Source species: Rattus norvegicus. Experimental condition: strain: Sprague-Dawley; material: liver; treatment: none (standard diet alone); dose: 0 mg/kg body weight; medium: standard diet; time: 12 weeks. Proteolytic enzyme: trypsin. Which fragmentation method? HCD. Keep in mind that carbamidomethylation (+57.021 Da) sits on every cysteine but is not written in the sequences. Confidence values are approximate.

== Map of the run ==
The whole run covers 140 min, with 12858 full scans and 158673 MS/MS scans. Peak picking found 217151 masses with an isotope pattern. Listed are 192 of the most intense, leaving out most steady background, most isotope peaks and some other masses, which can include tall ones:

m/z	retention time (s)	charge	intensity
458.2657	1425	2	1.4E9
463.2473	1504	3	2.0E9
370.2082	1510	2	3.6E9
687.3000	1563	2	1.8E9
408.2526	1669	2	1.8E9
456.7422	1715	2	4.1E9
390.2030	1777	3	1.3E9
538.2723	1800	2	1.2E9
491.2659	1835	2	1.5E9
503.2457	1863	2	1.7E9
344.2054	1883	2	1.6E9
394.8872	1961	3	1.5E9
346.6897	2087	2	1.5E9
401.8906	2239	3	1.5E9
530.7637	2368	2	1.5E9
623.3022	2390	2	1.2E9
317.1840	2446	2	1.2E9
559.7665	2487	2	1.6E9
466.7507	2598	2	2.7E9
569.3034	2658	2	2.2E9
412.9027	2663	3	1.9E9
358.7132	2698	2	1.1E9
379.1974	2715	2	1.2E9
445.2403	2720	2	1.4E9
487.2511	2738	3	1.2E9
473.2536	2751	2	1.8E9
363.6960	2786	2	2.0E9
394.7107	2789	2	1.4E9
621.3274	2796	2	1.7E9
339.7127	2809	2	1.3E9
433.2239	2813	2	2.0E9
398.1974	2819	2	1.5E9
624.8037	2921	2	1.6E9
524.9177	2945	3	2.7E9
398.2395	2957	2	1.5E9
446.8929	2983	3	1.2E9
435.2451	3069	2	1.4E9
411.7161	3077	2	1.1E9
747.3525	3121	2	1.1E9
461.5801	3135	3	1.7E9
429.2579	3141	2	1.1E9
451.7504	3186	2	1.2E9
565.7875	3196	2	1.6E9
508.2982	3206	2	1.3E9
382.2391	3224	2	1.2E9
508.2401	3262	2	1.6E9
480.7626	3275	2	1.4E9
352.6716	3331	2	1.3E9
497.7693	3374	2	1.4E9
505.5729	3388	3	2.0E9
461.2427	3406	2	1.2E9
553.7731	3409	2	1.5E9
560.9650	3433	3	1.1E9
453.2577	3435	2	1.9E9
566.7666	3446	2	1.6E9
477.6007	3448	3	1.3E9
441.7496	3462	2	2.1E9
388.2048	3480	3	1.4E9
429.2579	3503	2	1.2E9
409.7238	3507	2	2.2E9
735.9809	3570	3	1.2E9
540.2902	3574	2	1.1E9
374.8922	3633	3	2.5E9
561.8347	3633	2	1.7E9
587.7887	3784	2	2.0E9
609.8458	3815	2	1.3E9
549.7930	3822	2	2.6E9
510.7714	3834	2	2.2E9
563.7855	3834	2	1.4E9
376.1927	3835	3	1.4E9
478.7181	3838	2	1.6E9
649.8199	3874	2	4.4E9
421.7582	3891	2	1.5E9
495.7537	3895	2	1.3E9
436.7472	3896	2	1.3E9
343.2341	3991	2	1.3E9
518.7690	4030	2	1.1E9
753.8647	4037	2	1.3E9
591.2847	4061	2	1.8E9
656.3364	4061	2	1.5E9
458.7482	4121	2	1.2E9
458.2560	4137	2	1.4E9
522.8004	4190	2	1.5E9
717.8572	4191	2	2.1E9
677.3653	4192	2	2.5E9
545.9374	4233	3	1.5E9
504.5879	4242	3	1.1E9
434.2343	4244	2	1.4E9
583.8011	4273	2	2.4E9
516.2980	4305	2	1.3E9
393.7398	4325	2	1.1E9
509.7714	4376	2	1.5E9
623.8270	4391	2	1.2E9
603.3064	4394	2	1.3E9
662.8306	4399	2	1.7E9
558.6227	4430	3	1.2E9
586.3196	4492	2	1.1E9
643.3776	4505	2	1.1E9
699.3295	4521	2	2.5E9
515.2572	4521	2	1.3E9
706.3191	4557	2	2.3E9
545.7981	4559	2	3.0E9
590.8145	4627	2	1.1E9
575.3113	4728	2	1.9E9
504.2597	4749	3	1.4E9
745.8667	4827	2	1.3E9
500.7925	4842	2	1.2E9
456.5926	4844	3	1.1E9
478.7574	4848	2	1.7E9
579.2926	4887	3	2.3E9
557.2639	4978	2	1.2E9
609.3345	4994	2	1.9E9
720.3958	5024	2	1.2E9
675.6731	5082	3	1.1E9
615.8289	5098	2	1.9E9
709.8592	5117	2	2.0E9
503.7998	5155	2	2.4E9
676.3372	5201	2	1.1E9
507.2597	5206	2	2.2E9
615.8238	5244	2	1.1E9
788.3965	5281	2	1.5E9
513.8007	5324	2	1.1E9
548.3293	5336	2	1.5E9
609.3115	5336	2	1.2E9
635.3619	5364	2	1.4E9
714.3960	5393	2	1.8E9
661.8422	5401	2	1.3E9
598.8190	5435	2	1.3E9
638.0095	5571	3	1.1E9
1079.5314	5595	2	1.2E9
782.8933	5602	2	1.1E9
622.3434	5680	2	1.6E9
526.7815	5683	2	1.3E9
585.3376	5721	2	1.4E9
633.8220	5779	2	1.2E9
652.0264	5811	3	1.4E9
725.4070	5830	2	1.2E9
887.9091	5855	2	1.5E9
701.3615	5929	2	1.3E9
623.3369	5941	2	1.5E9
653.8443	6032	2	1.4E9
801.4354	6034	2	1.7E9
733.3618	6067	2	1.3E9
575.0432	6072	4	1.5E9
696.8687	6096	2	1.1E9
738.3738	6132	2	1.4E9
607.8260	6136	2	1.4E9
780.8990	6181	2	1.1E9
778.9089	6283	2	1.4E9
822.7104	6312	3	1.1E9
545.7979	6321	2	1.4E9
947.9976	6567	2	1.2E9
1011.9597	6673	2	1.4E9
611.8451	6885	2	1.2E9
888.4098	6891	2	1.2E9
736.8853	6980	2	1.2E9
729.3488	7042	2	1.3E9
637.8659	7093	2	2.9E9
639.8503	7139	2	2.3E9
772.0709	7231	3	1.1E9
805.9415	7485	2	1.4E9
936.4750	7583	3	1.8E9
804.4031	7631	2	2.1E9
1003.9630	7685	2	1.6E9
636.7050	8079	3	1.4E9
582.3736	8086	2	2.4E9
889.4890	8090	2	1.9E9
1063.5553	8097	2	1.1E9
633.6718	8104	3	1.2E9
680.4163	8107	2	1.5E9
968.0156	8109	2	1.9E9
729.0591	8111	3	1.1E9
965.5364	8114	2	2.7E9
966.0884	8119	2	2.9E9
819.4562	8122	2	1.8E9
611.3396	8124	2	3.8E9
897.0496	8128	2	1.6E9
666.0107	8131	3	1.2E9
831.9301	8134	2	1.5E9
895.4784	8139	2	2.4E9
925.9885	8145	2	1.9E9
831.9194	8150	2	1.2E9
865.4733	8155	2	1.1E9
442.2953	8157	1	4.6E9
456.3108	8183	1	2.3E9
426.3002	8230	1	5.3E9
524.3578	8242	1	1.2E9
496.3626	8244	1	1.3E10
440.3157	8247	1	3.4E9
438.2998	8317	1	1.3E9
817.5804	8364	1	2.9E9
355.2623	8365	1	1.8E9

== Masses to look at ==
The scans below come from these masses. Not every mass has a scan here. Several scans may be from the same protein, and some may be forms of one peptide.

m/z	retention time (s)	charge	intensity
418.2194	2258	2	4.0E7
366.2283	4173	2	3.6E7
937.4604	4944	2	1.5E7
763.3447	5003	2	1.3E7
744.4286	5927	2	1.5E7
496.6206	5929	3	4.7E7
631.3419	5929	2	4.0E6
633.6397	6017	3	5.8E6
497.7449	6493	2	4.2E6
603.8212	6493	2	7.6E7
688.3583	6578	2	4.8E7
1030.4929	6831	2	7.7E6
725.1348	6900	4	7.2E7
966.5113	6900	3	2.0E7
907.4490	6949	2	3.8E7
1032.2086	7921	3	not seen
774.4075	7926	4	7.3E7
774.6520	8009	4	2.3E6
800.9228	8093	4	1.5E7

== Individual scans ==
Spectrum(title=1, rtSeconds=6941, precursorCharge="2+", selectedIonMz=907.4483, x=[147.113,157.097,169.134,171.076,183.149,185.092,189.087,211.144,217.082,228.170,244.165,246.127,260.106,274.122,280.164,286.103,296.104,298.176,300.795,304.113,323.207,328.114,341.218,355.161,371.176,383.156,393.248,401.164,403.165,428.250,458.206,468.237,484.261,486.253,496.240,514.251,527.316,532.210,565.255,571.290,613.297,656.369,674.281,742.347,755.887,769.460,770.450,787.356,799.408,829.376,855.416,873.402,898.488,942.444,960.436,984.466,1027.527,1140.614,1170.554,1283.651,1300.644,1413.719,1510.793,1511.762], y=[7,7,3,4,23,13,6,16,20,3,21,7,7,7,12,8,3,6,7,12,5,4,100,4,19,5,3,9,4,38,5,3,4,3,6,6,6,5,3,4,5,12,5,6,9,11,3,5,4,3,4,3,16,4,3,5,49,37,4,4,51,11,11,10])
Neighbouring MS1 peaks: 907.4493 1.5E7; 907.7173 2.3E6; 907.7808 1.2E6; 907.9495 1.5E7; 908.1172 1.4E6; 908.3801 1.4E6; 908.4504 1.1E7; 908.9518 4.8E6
Fragment annotation: 341.218: y3+; 1300.644: y11+; 1027.527: y9+; 428.250: y4+; 1140.614: y10+; 183.149: PL-CO internal; 244.165: y2+; 217.082: b2+; 371.176: PLC internal; 211.144: PL internal; 898.488: y8+; 185.092: SP internal; 280.164: SPL-H2O internal; 656.369: y6+; 304.113: b3+; 1413.719: y12+; 1510.793: y13+; 401.164: b4+; 755.887: y13++; 286.103: b3-H2O+; 274.122: LC internal; 147.113: y1+; 246.127: LC-CO internal; 157.097: SP-CO internal; 527.316: y5+; 298.176: SPL internal; 496.240: b5-H2O+; 514.251: b5+; 742.347: PLCIEE internal; 189.087: a2+; 383.156: b4-H2O+; 613.297: PLCIE internal; 458.206: SPLC internal; 323.207: y3-H2O+; 674.281: b6+; 532.210: CIEE internal; 787.356: b7+; 799.408: y14++; 484.261: PLCI internal; 403.165: CIE internal; 486.253: a5+
Top hit: TDSPLCIEEIEVSPPK
Conf.: 99%

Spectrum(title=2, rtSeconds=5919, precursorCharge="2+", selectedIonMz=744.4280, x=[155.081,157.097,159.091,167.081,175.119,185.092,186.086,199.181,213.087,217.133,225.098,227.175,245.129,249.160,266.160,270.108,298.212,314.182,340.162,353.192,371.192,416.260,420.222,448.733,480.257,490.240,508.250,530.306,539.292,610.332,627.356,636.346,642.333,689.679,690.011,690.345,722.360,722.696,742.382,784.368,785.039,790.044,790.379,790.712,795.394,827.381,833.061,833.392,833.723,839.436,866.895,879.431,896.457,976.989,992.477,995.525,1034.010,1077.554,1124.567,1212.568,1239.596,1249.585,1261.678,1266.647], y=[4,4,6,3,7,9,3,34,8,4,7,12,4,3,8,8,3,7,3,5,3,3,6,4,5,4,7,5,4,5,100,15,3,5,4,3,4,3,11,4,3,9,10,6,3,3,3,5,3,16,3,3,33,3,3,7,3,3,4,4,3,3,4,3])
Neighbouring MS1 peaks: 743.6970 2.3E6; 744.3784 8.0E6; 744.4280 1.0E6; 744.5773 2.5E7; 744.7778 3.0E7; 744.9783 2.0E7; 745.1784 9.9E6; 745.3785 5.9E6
Fragment annotation: 199.181: a2+; 227.175: b2+; 1261.678: y11+; 298.212: b3+; 1077.554: y9+
Top hit: IIAIDINSEKFPK
Conf.: 90%

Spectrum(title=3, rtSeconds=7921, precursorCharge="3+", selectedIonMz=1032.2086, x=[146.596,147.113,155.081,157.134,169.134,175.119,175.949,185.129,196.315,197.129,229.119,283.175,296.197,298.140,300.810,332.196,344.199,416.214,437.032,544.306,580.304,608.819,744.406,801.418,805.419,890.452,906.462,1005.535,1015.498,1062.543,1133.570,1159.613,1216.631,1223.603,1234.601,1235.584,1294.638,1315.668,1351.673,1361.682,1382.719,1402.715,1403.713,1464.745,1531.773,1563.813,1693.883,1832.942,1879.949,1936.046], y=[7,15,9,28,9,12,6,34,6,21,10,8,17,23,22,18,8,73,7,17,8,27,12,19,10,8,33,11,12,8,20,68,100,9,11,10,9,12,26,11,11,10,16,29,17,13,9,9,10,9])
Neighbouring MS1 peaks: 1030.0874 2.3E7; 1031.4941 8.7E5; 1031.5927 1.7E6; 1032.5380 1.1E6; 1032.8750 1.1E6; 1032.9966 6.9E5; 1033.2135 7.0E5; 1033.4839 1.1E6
Fragment annotation: 1216.631: y12+; 416.214: y4+; 1159.613: y11+; 185.129: b2+; 906.462: y8+; 1464.745: b14+; 157.134: a2+; 608.819: y12++; 1351.673: b13+; 197.129: PV internal; 332.196: b3+; 296.197: PVV internal; 544.306: y5+; 1531.773: y15+; 1403.713: y14+ iso1; 147.113: y1+; 1563.813: b15+; 1315.668: y13+; 1005.535: y9+; 1234.601: y24++; 1402.715: y14+; 805.419: y7+; 229.119: VE internal; 155.081: GP internal; 1223.603: b11+; 169.134: PV-CO internal; 1294.638: b12+; 283.175: KPG internal; 890.452: b17++; 1062.543: y10+; 580.304: y11++
Top hit: ALFPVVLGHECAGIVESVGPGVTNFKPGDK
Conf.: 99%

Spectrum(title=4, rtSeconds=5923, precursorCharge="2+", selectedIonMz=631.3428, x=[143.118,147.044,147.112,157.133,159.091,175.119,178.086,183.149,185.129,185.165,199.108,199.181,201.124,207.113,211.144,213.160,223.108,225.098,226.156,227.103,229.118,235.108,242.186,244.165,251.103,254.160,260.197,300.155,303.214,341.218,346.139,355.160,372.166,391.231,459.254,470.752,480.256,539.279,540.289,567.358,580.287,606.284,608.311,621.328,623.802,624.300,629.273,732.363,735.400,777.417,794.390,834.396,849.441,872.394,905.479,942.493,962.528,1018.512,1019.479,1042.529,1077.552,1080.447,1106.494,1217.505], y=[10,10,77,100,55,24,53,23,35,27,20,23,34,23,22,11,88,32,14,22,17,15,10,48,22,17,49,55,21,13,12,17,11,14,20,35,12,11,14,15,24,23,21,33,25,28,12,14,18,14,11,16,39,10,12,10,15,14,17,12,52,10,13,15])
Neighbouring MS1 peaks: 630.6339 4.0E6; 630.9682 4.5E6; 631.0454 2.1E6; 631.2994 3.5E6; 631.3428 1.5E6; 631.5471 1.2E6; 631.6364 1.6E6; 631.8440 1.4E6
Fragment annotation: 157.133: a2+; 147.112: y1+; 300.155: b3+; 1077.552: y9+; 244.165: y2+; 849.441: y7+; 185.129: b2+; 735.400: y6+; 962.528: y8+; 226.156: y2-H2O+; 1018.512: b9+; 391.231: y3+; 539.279: y9++
Top hit: AIDINSEKFPK
Conf.: 99%

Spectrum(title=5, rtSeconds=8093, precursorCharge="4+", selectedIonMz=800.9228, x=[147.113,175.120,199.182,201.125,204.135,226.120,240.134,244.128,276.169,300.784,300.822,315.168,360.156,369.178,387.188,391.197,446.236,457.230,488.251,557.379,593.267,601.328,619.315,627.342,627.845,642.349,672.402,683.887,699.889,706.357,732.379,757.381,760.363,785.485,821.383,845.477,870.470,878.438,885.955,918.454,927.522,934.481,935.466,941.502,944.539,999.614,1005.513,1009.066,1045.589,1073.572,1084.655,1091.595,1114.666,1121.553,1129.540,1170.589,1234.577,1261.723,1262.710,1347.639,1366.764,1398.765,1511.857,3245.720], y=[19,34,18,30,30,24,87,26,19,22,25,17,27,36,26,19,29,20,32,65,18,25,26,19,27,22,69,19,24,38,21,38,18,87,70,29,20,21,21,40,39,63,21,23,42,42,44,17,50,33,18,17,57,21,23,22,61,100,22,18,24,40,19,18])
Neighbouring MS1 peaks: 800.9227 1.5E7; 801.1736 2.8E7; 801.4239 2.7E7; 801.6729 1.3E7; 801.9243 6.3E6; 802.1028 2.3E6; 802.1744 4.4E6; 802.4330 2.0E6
Fragment annotation: 821.383: y7+; 934.481: y8+; 1234.577: y11+; 1045.589: b9+; 1005.513: y9+; 944.539: b8+; 927.522: b16++; 706.357: y6+; 757.381: y7-CH4SO+; 488.251: PFDK internal; 204.135: y2+; 845.477: b7+; 446.236: y4+; 627.845: b11++ iso1; 360.156: PFD internal; 244.128: b4-NH3++; 619.315: b5+; 1366.764: b12+; 941.502: y9-CH4SO+; 732.379: b6+; 870.470: y8-CH4SO+; 457.230: DLDL internal; 276.169: b2+; 683.887: b12++; 627.342: b11++; 391.197: b3+; 147.113: y1+; 1347.639: y12+; 593.267: y5+; 315.168: y3-NH3+
Top hit: KFDLDLLVTHALPFDKINDAIDLM[+15.9949]NQGK
Conf.: 99%

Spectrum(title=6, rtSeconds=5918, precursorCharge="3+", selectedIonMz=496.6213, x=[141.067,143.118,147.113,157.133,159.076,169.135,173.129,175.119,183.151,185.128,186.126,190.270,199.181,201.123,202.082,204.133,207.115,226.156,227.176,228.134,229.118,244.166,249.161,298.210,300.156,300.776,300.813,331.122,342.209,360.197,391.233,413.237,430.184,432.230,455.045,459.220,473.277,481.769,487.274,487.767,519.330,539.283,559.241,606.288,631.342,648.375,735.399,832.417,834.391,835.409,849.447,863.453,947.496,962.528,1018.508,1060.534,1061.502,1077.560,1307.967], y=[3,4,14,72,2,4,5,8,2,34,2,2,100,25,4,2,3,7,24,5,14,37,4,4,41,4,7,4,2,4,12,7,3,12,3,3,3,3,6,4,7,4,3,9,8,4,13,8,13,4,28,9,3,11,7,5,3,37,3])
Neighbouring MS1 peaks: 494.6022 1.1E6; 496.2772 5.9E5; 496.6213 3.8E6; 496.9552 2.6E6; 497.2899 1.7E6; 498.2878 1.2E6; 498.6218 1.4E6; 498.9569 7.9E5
The same neutral mass as scan 2, at another charge and at about the same time. Shared peaks include scan 2's b2+, b3+ and y9+.
Fragment annotation: 199.181: a2+; 157.133: IA-CO internal; 300.156: AID internal; 1077.560: y9+; 244.166: y2+; 185.128: IA internal; 849.447: y7+; 201.123: ID-CO internal; 227.176: b2+; 229.118: ID internal; 147.113: y1+; 735.399: y6+; 391.233: y3+; 962.528: y8+; 631.342: y11++; 832.417: y7-NH3+; 226.156: y2-H2O+; 519.330: y4+; 413.237: IAID internal; 1060.534: y9-NH3+; 228.134: IN internal; 331.122: NSE internal; 298.210: b3+; 539.283: y9++; 202.082: NS internal; 648.375: y5+; 459.220: NSEK internal; 481.769: y8++
Top hit: IIAIDINSEKFPK
Conf.: 99%

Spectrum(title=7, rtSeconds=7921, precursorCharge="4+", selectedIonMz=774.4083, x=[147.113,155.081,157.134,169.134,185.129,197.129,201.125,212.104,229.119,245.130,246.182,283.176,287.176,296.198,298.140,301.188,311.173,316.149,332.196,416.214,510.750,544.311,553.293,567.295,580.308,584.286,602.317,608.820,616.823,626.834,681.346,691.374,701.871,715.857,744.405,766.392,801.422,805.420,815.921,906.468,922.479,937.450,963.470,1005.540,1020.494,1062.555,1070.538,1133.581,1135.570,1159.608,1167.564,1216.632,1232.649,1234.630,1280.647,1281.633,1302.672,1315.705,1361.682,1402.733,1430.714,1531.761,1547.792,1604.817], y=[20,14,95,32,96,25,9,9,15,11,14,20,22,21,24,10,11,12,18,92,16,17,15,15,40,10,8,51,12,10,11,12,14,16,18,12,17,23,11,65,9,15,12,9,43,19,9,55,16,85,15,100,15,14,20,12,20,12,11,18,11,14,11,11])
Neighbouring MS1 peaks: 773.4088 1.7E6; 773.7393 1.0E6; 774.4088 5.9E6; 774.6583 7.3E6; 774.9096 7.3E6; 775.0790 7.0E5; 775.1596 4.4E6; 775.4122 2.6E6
The same neutral mass as scan 3, at another charge and at about the same time. Shared peaks include that scan's y9+, y10+, y11+, y11++, y12+, y12++, y14+ and y15+.
Fragment annotation: 1216.632: y12+; 185.129: b2+; 157.134: a2+; 416.214: y4+; 1159.608: y11+; 906.468: y8+; 608.820: y12++; 580.308: y11++; 169.134: PV-CO internal; 197.129: PV internal; 298.140: VES-H2O internal; 805.420: y7+; 296.198: PVV internal; 147.113: y1+; 283.176: KPG internal; 1062.555: y10+; 1402.733: y14+; 332.196: b3+; 544.311: y5+; 229.119: VE internal; 701.871: y14++; 1531.761: y15+; 1234.630: y24++; 155.081: GP internal; 691.374: y6+; 1315.705: y13+; 766.392: y15++; 316.149: VES internal; 815.921: y16++; 311.173: VGPG internal; 245.130: FP internal; 1005.540: y9+; 212.104: GPG internal; 201.125: VT internal
Top hit: ALFPVVLGHECAGIVESVGPGVTNFKPGDK
Conf.: 99%

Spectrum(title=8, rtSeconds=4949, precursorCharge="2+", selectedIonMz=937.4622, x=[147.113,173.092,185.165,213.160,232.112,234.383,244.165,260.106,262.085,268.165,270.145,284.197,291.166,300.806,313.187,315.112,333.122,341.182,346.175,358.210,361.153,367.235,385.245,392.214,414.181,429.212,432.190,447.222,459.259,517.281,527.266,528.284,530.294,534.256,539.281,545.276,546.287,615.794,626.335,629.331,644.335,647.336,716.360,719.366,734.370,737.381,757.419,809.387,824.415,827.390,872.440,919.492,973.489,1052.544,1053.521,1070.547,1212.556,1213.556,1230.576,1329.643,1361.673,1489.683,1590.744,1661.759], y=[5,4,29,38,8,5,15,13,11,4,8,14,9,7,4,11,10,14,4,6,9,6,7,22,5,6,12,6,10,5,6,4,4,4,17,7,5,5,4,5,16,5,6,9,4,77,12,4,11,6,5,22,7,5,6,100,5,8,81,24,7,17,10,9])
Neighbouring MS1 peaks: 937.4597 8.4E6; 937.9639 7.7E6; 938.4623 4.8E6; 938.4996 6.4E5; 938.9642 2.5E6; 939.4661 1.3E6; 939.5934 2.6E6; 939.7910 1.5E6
Fragment annotation: 1070.547: y10+; 1230.576: b11+; 213.160: b2+; 185.165: a2+; 1329.643: y12+; 1489.683: y13+; 644.335: b6+; 244.165: y2+; 284.197: b3+; 341.182: y3-NH3+; 260.106: CV internal; 432.190: ATCV internal; 757.419: y7+; 315.112: ATC-H2O internal; 262.085: TC internal; 333.122: ATC internal; 459.259: y4+; 361.153: TCV internal; 1661.759: y15+; 1213.556: y11-NH3+; 232.112: CV-CO internal; 545.276: b5+; 973.489: y9+; 385.245: b4+; 527.266: b5-H2O+; 358.210: y3+; 367.235: b4-H2O+; 1053.521: y10-NH3+; 872.440: y8+; 147.113: y1+; 1052.544: y10-H2O+; 615.794: y11++; 517.281: a5+; 173.092: AT internal; 530.294: y5+; 626.335: b6-H2O+
Top hit: VIATCVCPTDINATNPK
Conf.: 99%

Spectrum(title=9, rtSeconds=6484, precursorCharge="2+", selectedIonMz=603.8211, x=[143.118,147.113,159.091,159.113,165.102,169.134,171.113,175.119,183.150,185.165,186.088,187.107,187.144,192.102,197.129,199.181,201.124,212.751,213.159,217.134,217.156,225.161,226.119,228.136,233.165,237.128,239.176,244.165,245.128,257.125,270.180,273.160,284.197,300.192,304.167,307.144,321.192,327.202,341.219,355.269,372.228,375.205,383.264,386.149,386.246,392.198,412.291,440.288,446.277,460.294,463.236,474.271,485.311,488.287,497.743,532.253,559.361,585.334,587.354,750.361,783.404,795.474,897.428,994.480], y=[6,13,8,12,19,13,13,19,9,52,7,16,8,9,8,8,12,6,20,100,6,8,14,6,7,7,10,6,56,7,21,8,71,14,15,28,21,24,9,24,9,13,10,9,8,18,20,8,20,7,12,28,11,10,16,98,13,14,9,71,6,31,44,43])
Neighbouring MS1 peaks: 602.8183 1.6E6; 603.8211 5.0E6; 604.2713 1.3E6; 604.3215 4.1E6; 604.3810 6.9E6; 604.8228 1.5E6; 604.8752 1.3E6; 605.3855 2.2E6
Fragment annotation: 532.253: y4+; 750.361: y6+; 185.165: a2+; 897.428: y7+; 994.480: y8+; 307.144: y2+; 213.159: b2+; 392.198: PFF internal; 497.743: y8++; 147.113: y1+; 463.236: PFFA internal; 386.149: PQC internal
Top hit: VIPFFAPQCK
Conf.: 99%

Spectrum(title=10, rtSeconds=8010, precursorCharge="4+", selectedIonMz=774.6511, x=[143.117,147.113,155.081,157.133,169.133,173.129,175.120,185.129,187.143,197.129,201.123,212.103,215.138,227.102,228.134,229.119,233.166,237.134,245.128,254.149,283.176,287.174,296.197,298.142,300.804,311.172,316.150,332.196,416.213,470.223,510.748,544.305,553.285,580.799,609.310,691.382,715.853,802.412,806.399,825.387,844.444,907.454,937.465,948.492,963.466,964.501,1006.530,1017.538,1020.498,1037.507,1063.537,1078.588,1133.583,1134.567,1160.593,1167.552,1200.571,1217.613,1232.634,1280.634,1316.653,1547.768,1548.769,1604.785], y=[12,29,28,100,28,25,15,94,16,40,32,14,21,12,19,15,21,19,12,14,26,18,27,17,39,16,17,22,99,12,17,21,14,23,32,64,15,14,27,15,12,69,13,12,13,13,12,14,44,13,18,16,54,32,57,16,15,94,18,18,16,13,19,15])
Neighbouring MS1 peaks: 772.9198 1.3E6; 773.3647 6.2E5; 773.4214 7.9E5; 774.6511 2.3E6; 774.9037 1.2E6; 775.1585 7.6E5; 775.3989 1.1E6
Against scan 7, this peptide measures about 0.97 Da heavier. Shared peaks include that scan's b2+, b3+, y1+, y4+, y5+ and y6+. Shifted by that mass: that scan's y7+ to 806.399, y8+ to 907.454, y9+ to 1006.530, y10+ to 1063.537, y11+ to 1160.593.
Fragment annotation: 157.133: a2+; 416.213: y4+; 185.129: b2+; 1217.613: y12+; 907.454: y8+; 691.382: y6+; 1160.593: y11+; 197.129: PV internal; 201.123: VT internal; 609.310: y12++; 147.113: y1+; 169.133: PV-CO internal; 155.081: GP internal; 806.399: y7+; 296.197: PVV internal; 283.176: KPG internal; 173.129: VT-CO internal; 580.799: y11++; 332.196: b3+; 544.305: y5+; 1063.537: y10+; 298.142: VES-H2O internal; 316.150: VES internal; 311.172: VGPG internal; 229.119: VE internal; 254.149: VGP internal; 212.103: GPG internal; 470.223: PGVTN[+0.9840] internal; 1006.530: y9+; 245.128: FP internal
Top hit: ALFPVVLGHECAGIVESVGPGVTN[+0.9840]FKPGDK
Conf.: 90%

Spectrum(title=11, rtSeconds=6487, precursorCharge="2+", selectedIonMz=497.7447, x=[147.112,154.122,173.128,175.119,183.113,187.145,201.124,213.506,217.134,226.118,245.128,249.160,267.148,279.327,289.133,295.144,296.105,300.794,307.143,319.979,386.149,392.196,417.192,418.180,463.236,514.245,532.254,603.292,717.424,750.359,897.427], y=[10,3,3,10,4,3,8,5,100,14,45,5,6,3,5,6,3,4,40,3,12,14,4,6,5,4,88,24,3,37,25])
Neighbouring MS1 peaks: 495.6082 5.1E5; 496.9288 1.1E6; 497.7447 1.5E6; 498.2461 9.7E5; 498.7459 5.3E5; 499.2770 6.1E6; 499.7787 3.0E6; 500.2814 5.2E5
Relative to scan 9, this peptide measures about 212.15 Da lighter. The two peak together, so the shorter may have broken off the longer in the ion source. The peaks in common include scan 9's y1+, y2+, y4+, y6+ and y7+.
Fragment annotation: 217.134: a2+; 532.254: y4+; 245.128: b2+; 307.143: y2+; 750.359: y6+; 897.427: y7+; 603.292: y5+; 226.118: PQ internal; 392.196: b3+; 386.149: PQC internal; 147.112: y1+; 295.144: FF internal; 267.148: FF-CO internal; 463.236: b4+; 289.133: y2-H2O+; 417.192: y3-H2O+; 514.245: y4-H2O+
Top hit: PFFAPQCK
Conf.: 99%

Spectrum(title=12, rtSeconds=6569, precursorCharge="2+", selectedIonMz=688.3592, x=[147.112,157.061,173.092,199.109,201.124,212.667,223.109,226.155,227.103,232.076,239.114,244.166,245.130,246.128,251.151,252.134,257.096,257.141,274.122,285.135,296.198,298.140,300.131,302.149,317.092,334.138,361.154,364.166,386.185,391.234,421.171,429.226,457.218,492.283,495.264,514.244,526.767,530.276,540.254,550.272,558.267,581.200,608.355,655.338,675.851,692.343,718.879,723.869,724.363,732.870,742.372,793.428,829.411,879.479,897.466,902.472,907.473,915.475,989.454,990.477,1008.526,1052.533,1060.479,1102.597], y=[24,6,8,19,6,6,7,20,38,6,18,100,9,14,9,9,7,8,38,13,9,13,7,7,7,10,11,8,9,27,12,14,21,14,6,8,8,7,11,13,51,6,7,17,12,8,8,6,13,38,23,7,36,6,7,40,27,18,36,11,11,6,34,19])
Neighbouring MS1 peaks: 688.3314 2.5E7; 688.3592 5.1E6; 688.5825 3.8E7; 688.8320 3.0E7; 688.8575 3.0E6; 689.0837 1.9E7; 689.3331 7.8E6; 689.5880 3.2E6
Fragment annotation: 902.472: y8+; 274.122: b2+; 147.112: y1+; 1102.597: y10+; 246.128: a2+; 364.166: y3+; 692.343: y6+; 495.264: y9++
Top hit: LCLSPLTNLCGK
Conf.: 99%
Likely also present: ATFHTPFIHLGQNPEACSSYTFPK [z=4] - 173.092: b2+; 244.166: y2+; 391.234: y3+; 457.218: b4+; 492.283: y4+; 558.267: b5+; 829.411: y7+; 915.475: b8+; 1052.533: b9+; 1060.479: y9+

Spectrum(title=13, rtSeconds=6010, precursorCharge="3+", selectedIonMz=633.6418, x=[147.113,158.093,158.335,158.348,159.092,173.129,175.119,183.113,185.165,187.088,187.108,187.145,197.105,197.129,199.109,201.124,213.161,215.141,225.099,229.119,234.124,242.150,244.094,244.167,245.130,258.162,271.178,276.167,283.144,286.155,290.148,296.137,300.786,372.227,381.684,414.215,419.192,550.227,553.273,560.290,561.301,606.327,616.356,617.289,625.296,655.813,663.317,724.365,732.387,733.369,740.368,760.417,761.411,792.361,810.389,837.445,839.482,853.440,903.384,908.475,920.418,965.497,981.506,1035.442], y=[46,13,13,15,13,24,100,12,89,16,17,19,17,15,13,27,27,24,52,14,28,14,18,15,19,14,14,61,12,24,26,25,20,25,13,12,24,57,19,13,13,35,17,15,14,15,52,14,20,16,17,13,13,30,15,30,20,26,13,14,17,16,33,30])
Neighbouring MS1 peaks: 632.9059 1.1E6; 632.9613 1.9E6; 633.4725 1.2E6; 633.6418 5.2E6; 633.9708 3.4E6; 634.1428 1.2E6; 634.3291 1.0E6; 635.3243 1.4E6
Fragment annotation: 175.119: y1+; 550.227: y4+; 663.317: y5+; 792.361: y6+; 1035.442: y8+; 234.124: a2+; 290.148: y2+; 419.192: y3+; 553.273: b4+; 920.418: y7+; 733.369: b6-H2O+; 810.389: y13-H2O++; 625.296: y10++; 903.384: y7-NH3+; 158.093: y1-NH3+
Top hit: NFKYPTIDQELMEDR
Conf.: 90%

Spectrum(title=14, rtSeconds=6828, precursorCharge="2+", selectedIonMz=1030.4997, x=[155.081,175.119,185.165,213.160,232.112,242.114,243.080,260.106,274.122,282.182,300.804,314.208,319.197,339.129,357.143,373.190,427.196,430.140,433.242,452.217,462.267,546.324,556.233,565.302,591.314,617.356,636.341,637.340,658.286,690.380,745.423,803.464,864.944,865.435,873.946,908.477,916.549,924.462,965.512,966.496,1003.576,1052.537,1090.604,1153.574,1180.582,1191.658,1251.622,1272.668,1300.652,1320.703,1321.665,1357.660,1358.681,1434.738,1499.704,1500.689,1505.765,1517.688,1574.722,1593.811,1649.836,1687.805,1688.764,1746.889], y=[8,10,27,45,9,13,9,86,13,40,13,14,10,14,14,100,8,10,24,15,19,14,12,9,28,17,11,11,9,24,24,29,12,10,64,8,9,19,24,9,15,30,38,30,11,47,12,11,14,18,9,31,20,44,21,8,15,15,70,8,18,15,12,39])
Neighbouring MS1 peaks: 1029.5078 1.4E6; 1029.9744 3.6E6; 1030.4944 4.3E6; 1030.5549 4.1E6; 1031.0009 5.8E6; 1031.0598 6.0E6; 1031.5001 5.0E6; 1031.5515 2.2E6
Fragment annotation: 373.190: b3+; 260.106: b2+; 1574.722: y16+; 1357.660: y14+; 1052.537: y11+; 1153.574: y12+; 965.512: y10+; 745.423: y8+; 433.242: y4+; 1499.704: y15-H2O+; 617.356: y6+; 1517.688: y15+; 1687.805: y17+; 546.324: y5+; 1300.652: y13+; 319.197: y3+; 232.112: a2+; 1500.689: y15-NH3+; 908.477: y9+
Top hit: VCLIGCGFTSGYGAAINTAK
Conf.: 99%

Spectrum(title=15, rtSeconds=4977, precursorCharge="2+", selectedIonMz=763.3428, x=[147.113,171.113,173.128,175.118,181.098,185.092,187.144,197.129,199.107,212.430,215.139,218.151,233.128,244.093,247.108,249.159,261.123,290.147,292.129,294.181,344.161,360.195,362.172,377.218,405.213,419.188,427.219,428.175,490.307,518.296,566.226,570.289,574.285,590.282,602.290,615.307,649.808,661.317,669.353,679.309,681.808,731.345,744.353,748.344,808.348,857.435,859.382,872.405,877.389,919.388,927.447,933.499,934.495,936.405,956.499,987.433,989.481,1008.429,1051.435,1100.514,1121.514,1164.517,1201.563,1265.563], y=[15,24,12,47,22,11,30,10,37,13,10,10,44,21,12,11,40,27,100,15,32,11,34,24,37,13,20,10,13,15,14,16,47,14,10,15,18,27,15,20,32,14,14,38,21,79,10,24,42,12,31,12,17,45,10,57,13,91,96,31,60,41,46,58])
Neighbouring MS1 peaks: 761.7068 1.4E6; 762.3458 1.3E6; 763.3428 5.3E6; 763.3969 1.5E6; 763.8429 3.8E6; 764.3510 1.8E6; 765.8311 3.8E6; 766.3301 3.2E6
Against scan 13, the neutral mass is about 373.23 Da lighter. The peaks in common include scan 13's y1+, y2+ and y3+.
Fragment annotation: 1051.435: y8+; 1265.563: y10+; 987.433: y8-CH4SO+; 175.118: y1+; 1201.563: y10-CH4SO+; 936.405: y7+; 233.128: a2+; 1164.517: y9+; 261.123: b2+; 362.172: b3+; 681.808: y11++; 344.161: b3-H2O+; 1100.514: y9-CH4SO+; 290.147: y2+; 872.405: y7-CH4SO+; 808.348: y6+; 427.219: PTID internal; 679.309: y5+; 615.307: y5-CH4SO+; 744.353: y6-CH4SO+; 566.226: y4+; 590.282: b5+; 731.345: parent-CH4SO++; 419.188: y3+; 919.388: y7-NH3+
Top hit: YPTIDQELM[+15.9949]EDR
Conf.: 99%

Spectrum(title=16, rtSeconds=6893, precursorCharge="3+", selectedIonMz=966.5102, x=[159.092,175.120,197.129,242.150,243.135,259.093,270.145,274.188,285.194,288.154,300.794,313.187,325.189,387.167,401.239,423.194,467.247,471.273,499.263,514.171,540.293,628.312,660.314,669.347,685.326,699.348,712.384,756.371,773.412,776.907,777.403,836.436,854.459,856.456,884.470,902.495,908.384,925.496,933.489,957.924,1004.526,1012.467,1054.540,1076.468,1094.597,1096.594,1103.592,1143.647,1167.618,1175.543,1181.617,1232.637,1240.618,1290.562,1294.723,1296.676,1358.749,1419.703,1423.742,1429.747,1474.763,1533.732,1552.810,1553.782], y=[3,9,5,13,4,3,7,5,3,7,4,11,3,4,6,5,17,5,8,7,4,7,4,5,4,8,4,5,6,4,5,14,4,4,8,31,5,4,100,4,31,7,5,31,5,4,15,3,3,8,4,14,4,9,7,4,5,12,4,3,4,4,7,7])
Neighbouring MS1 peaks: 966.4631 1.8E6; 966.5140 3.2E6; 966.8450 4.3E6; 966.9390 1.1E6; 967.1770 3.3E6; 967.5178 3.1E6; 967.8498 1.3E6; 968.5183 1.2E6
Fragment annotation: 933.489: y8+; 1004.526: y9+; 467.247: y8++; 1103.592: y10+; 1232.637: y11+; 836.436: y7+; 242.150: b3+; 313.187: b4+; 175.120: y1+; 699.348: b7+; 884.470: b9+; 499.263: b5+; 1552.810: b15+; 628.312: b6+; 1294.723: b13+; 274.188: y2+; 777.403: b15++ iso1; 471.273: a5+; 1094.597: b11+; 756.371: b8+; 669.347: PLSIEE internal; 776.907: b15++; 540.293: y4+; 243.135: IE internal; 1474.763: y13+; 1181.617: b12+; 1423.742: b14+; 660.314: PPQAHE internal; 387.167: AWE internal; 712.384: b14++; 285.194: a4+; 259.093: EE internal; 159.092: imm. W
Top hit: AAVAWEAGKPLSIEEIEVAPPQAHEVR
Conf.: 99%

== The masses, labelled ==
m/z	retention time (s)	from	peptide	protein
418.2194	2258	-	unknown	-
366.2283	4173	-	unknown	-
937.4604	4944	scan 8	VIATCVCPTDINATNPK	Adh4
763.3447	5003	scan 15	YPTIDQELM[+15.9949]EDR	Adh4
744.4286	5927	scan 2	IIAIDINSEKFPK	Adh4
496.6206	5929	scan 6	IIAIDINSEKFPK	Adh4
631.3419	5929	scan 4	AIDINSEKFPK	Adh4
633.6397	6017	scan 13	NFKYPTIDQELMEDR	Adh4
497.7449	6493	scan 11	PFFAPQCK	Adh4
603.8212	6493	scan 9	VIPFFAPQCK	Adh4
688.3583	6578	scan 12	LCLSPLTNLCGK	Adh4
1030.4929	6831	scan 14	VCLIGCGFTSGYGAAINTAK	Adh4
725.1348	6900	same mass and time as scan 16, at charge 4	AAVAWEAGKPLSIEEIEVAPPQAHEVR	Adh4
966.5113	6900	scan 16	AAVAWEAGKPLSIEEIEVAPPQAHEVR	Adh4
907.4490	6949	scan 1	TDSPLCIEEIEVSPPK	Adh4
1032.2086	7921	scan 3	ALFPVVLGHECAGIVESVGPGVTNFKPGDK	Adh4
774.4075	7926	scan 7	ALFPVVLGHECAGIVESVGPGVTNFKPGDK	Adh4
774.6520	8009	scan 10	ALFPVVLGHECAGIVESVGPGVTN[+0.9840]FKPGDK	Adh4
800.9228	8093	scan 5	KFDLDLLVTHALPFDKINDAIDLM[+15.9949]NQGK	Adh4

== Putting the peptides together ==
- Scans 1, 2, 3, 4, 5, 6, 7, 8, 9, 10, 11, 12, 13, 14, 15 and 16: 13 peptides of Alcohol dehydrogenase class-3 (Adh4, Q7TQ90). These scans cover residues 32-47, 55-71, 74-113, 117-128, 131-145, 188-207, 238-250, 418-445 and 504-530 of its 872 residues.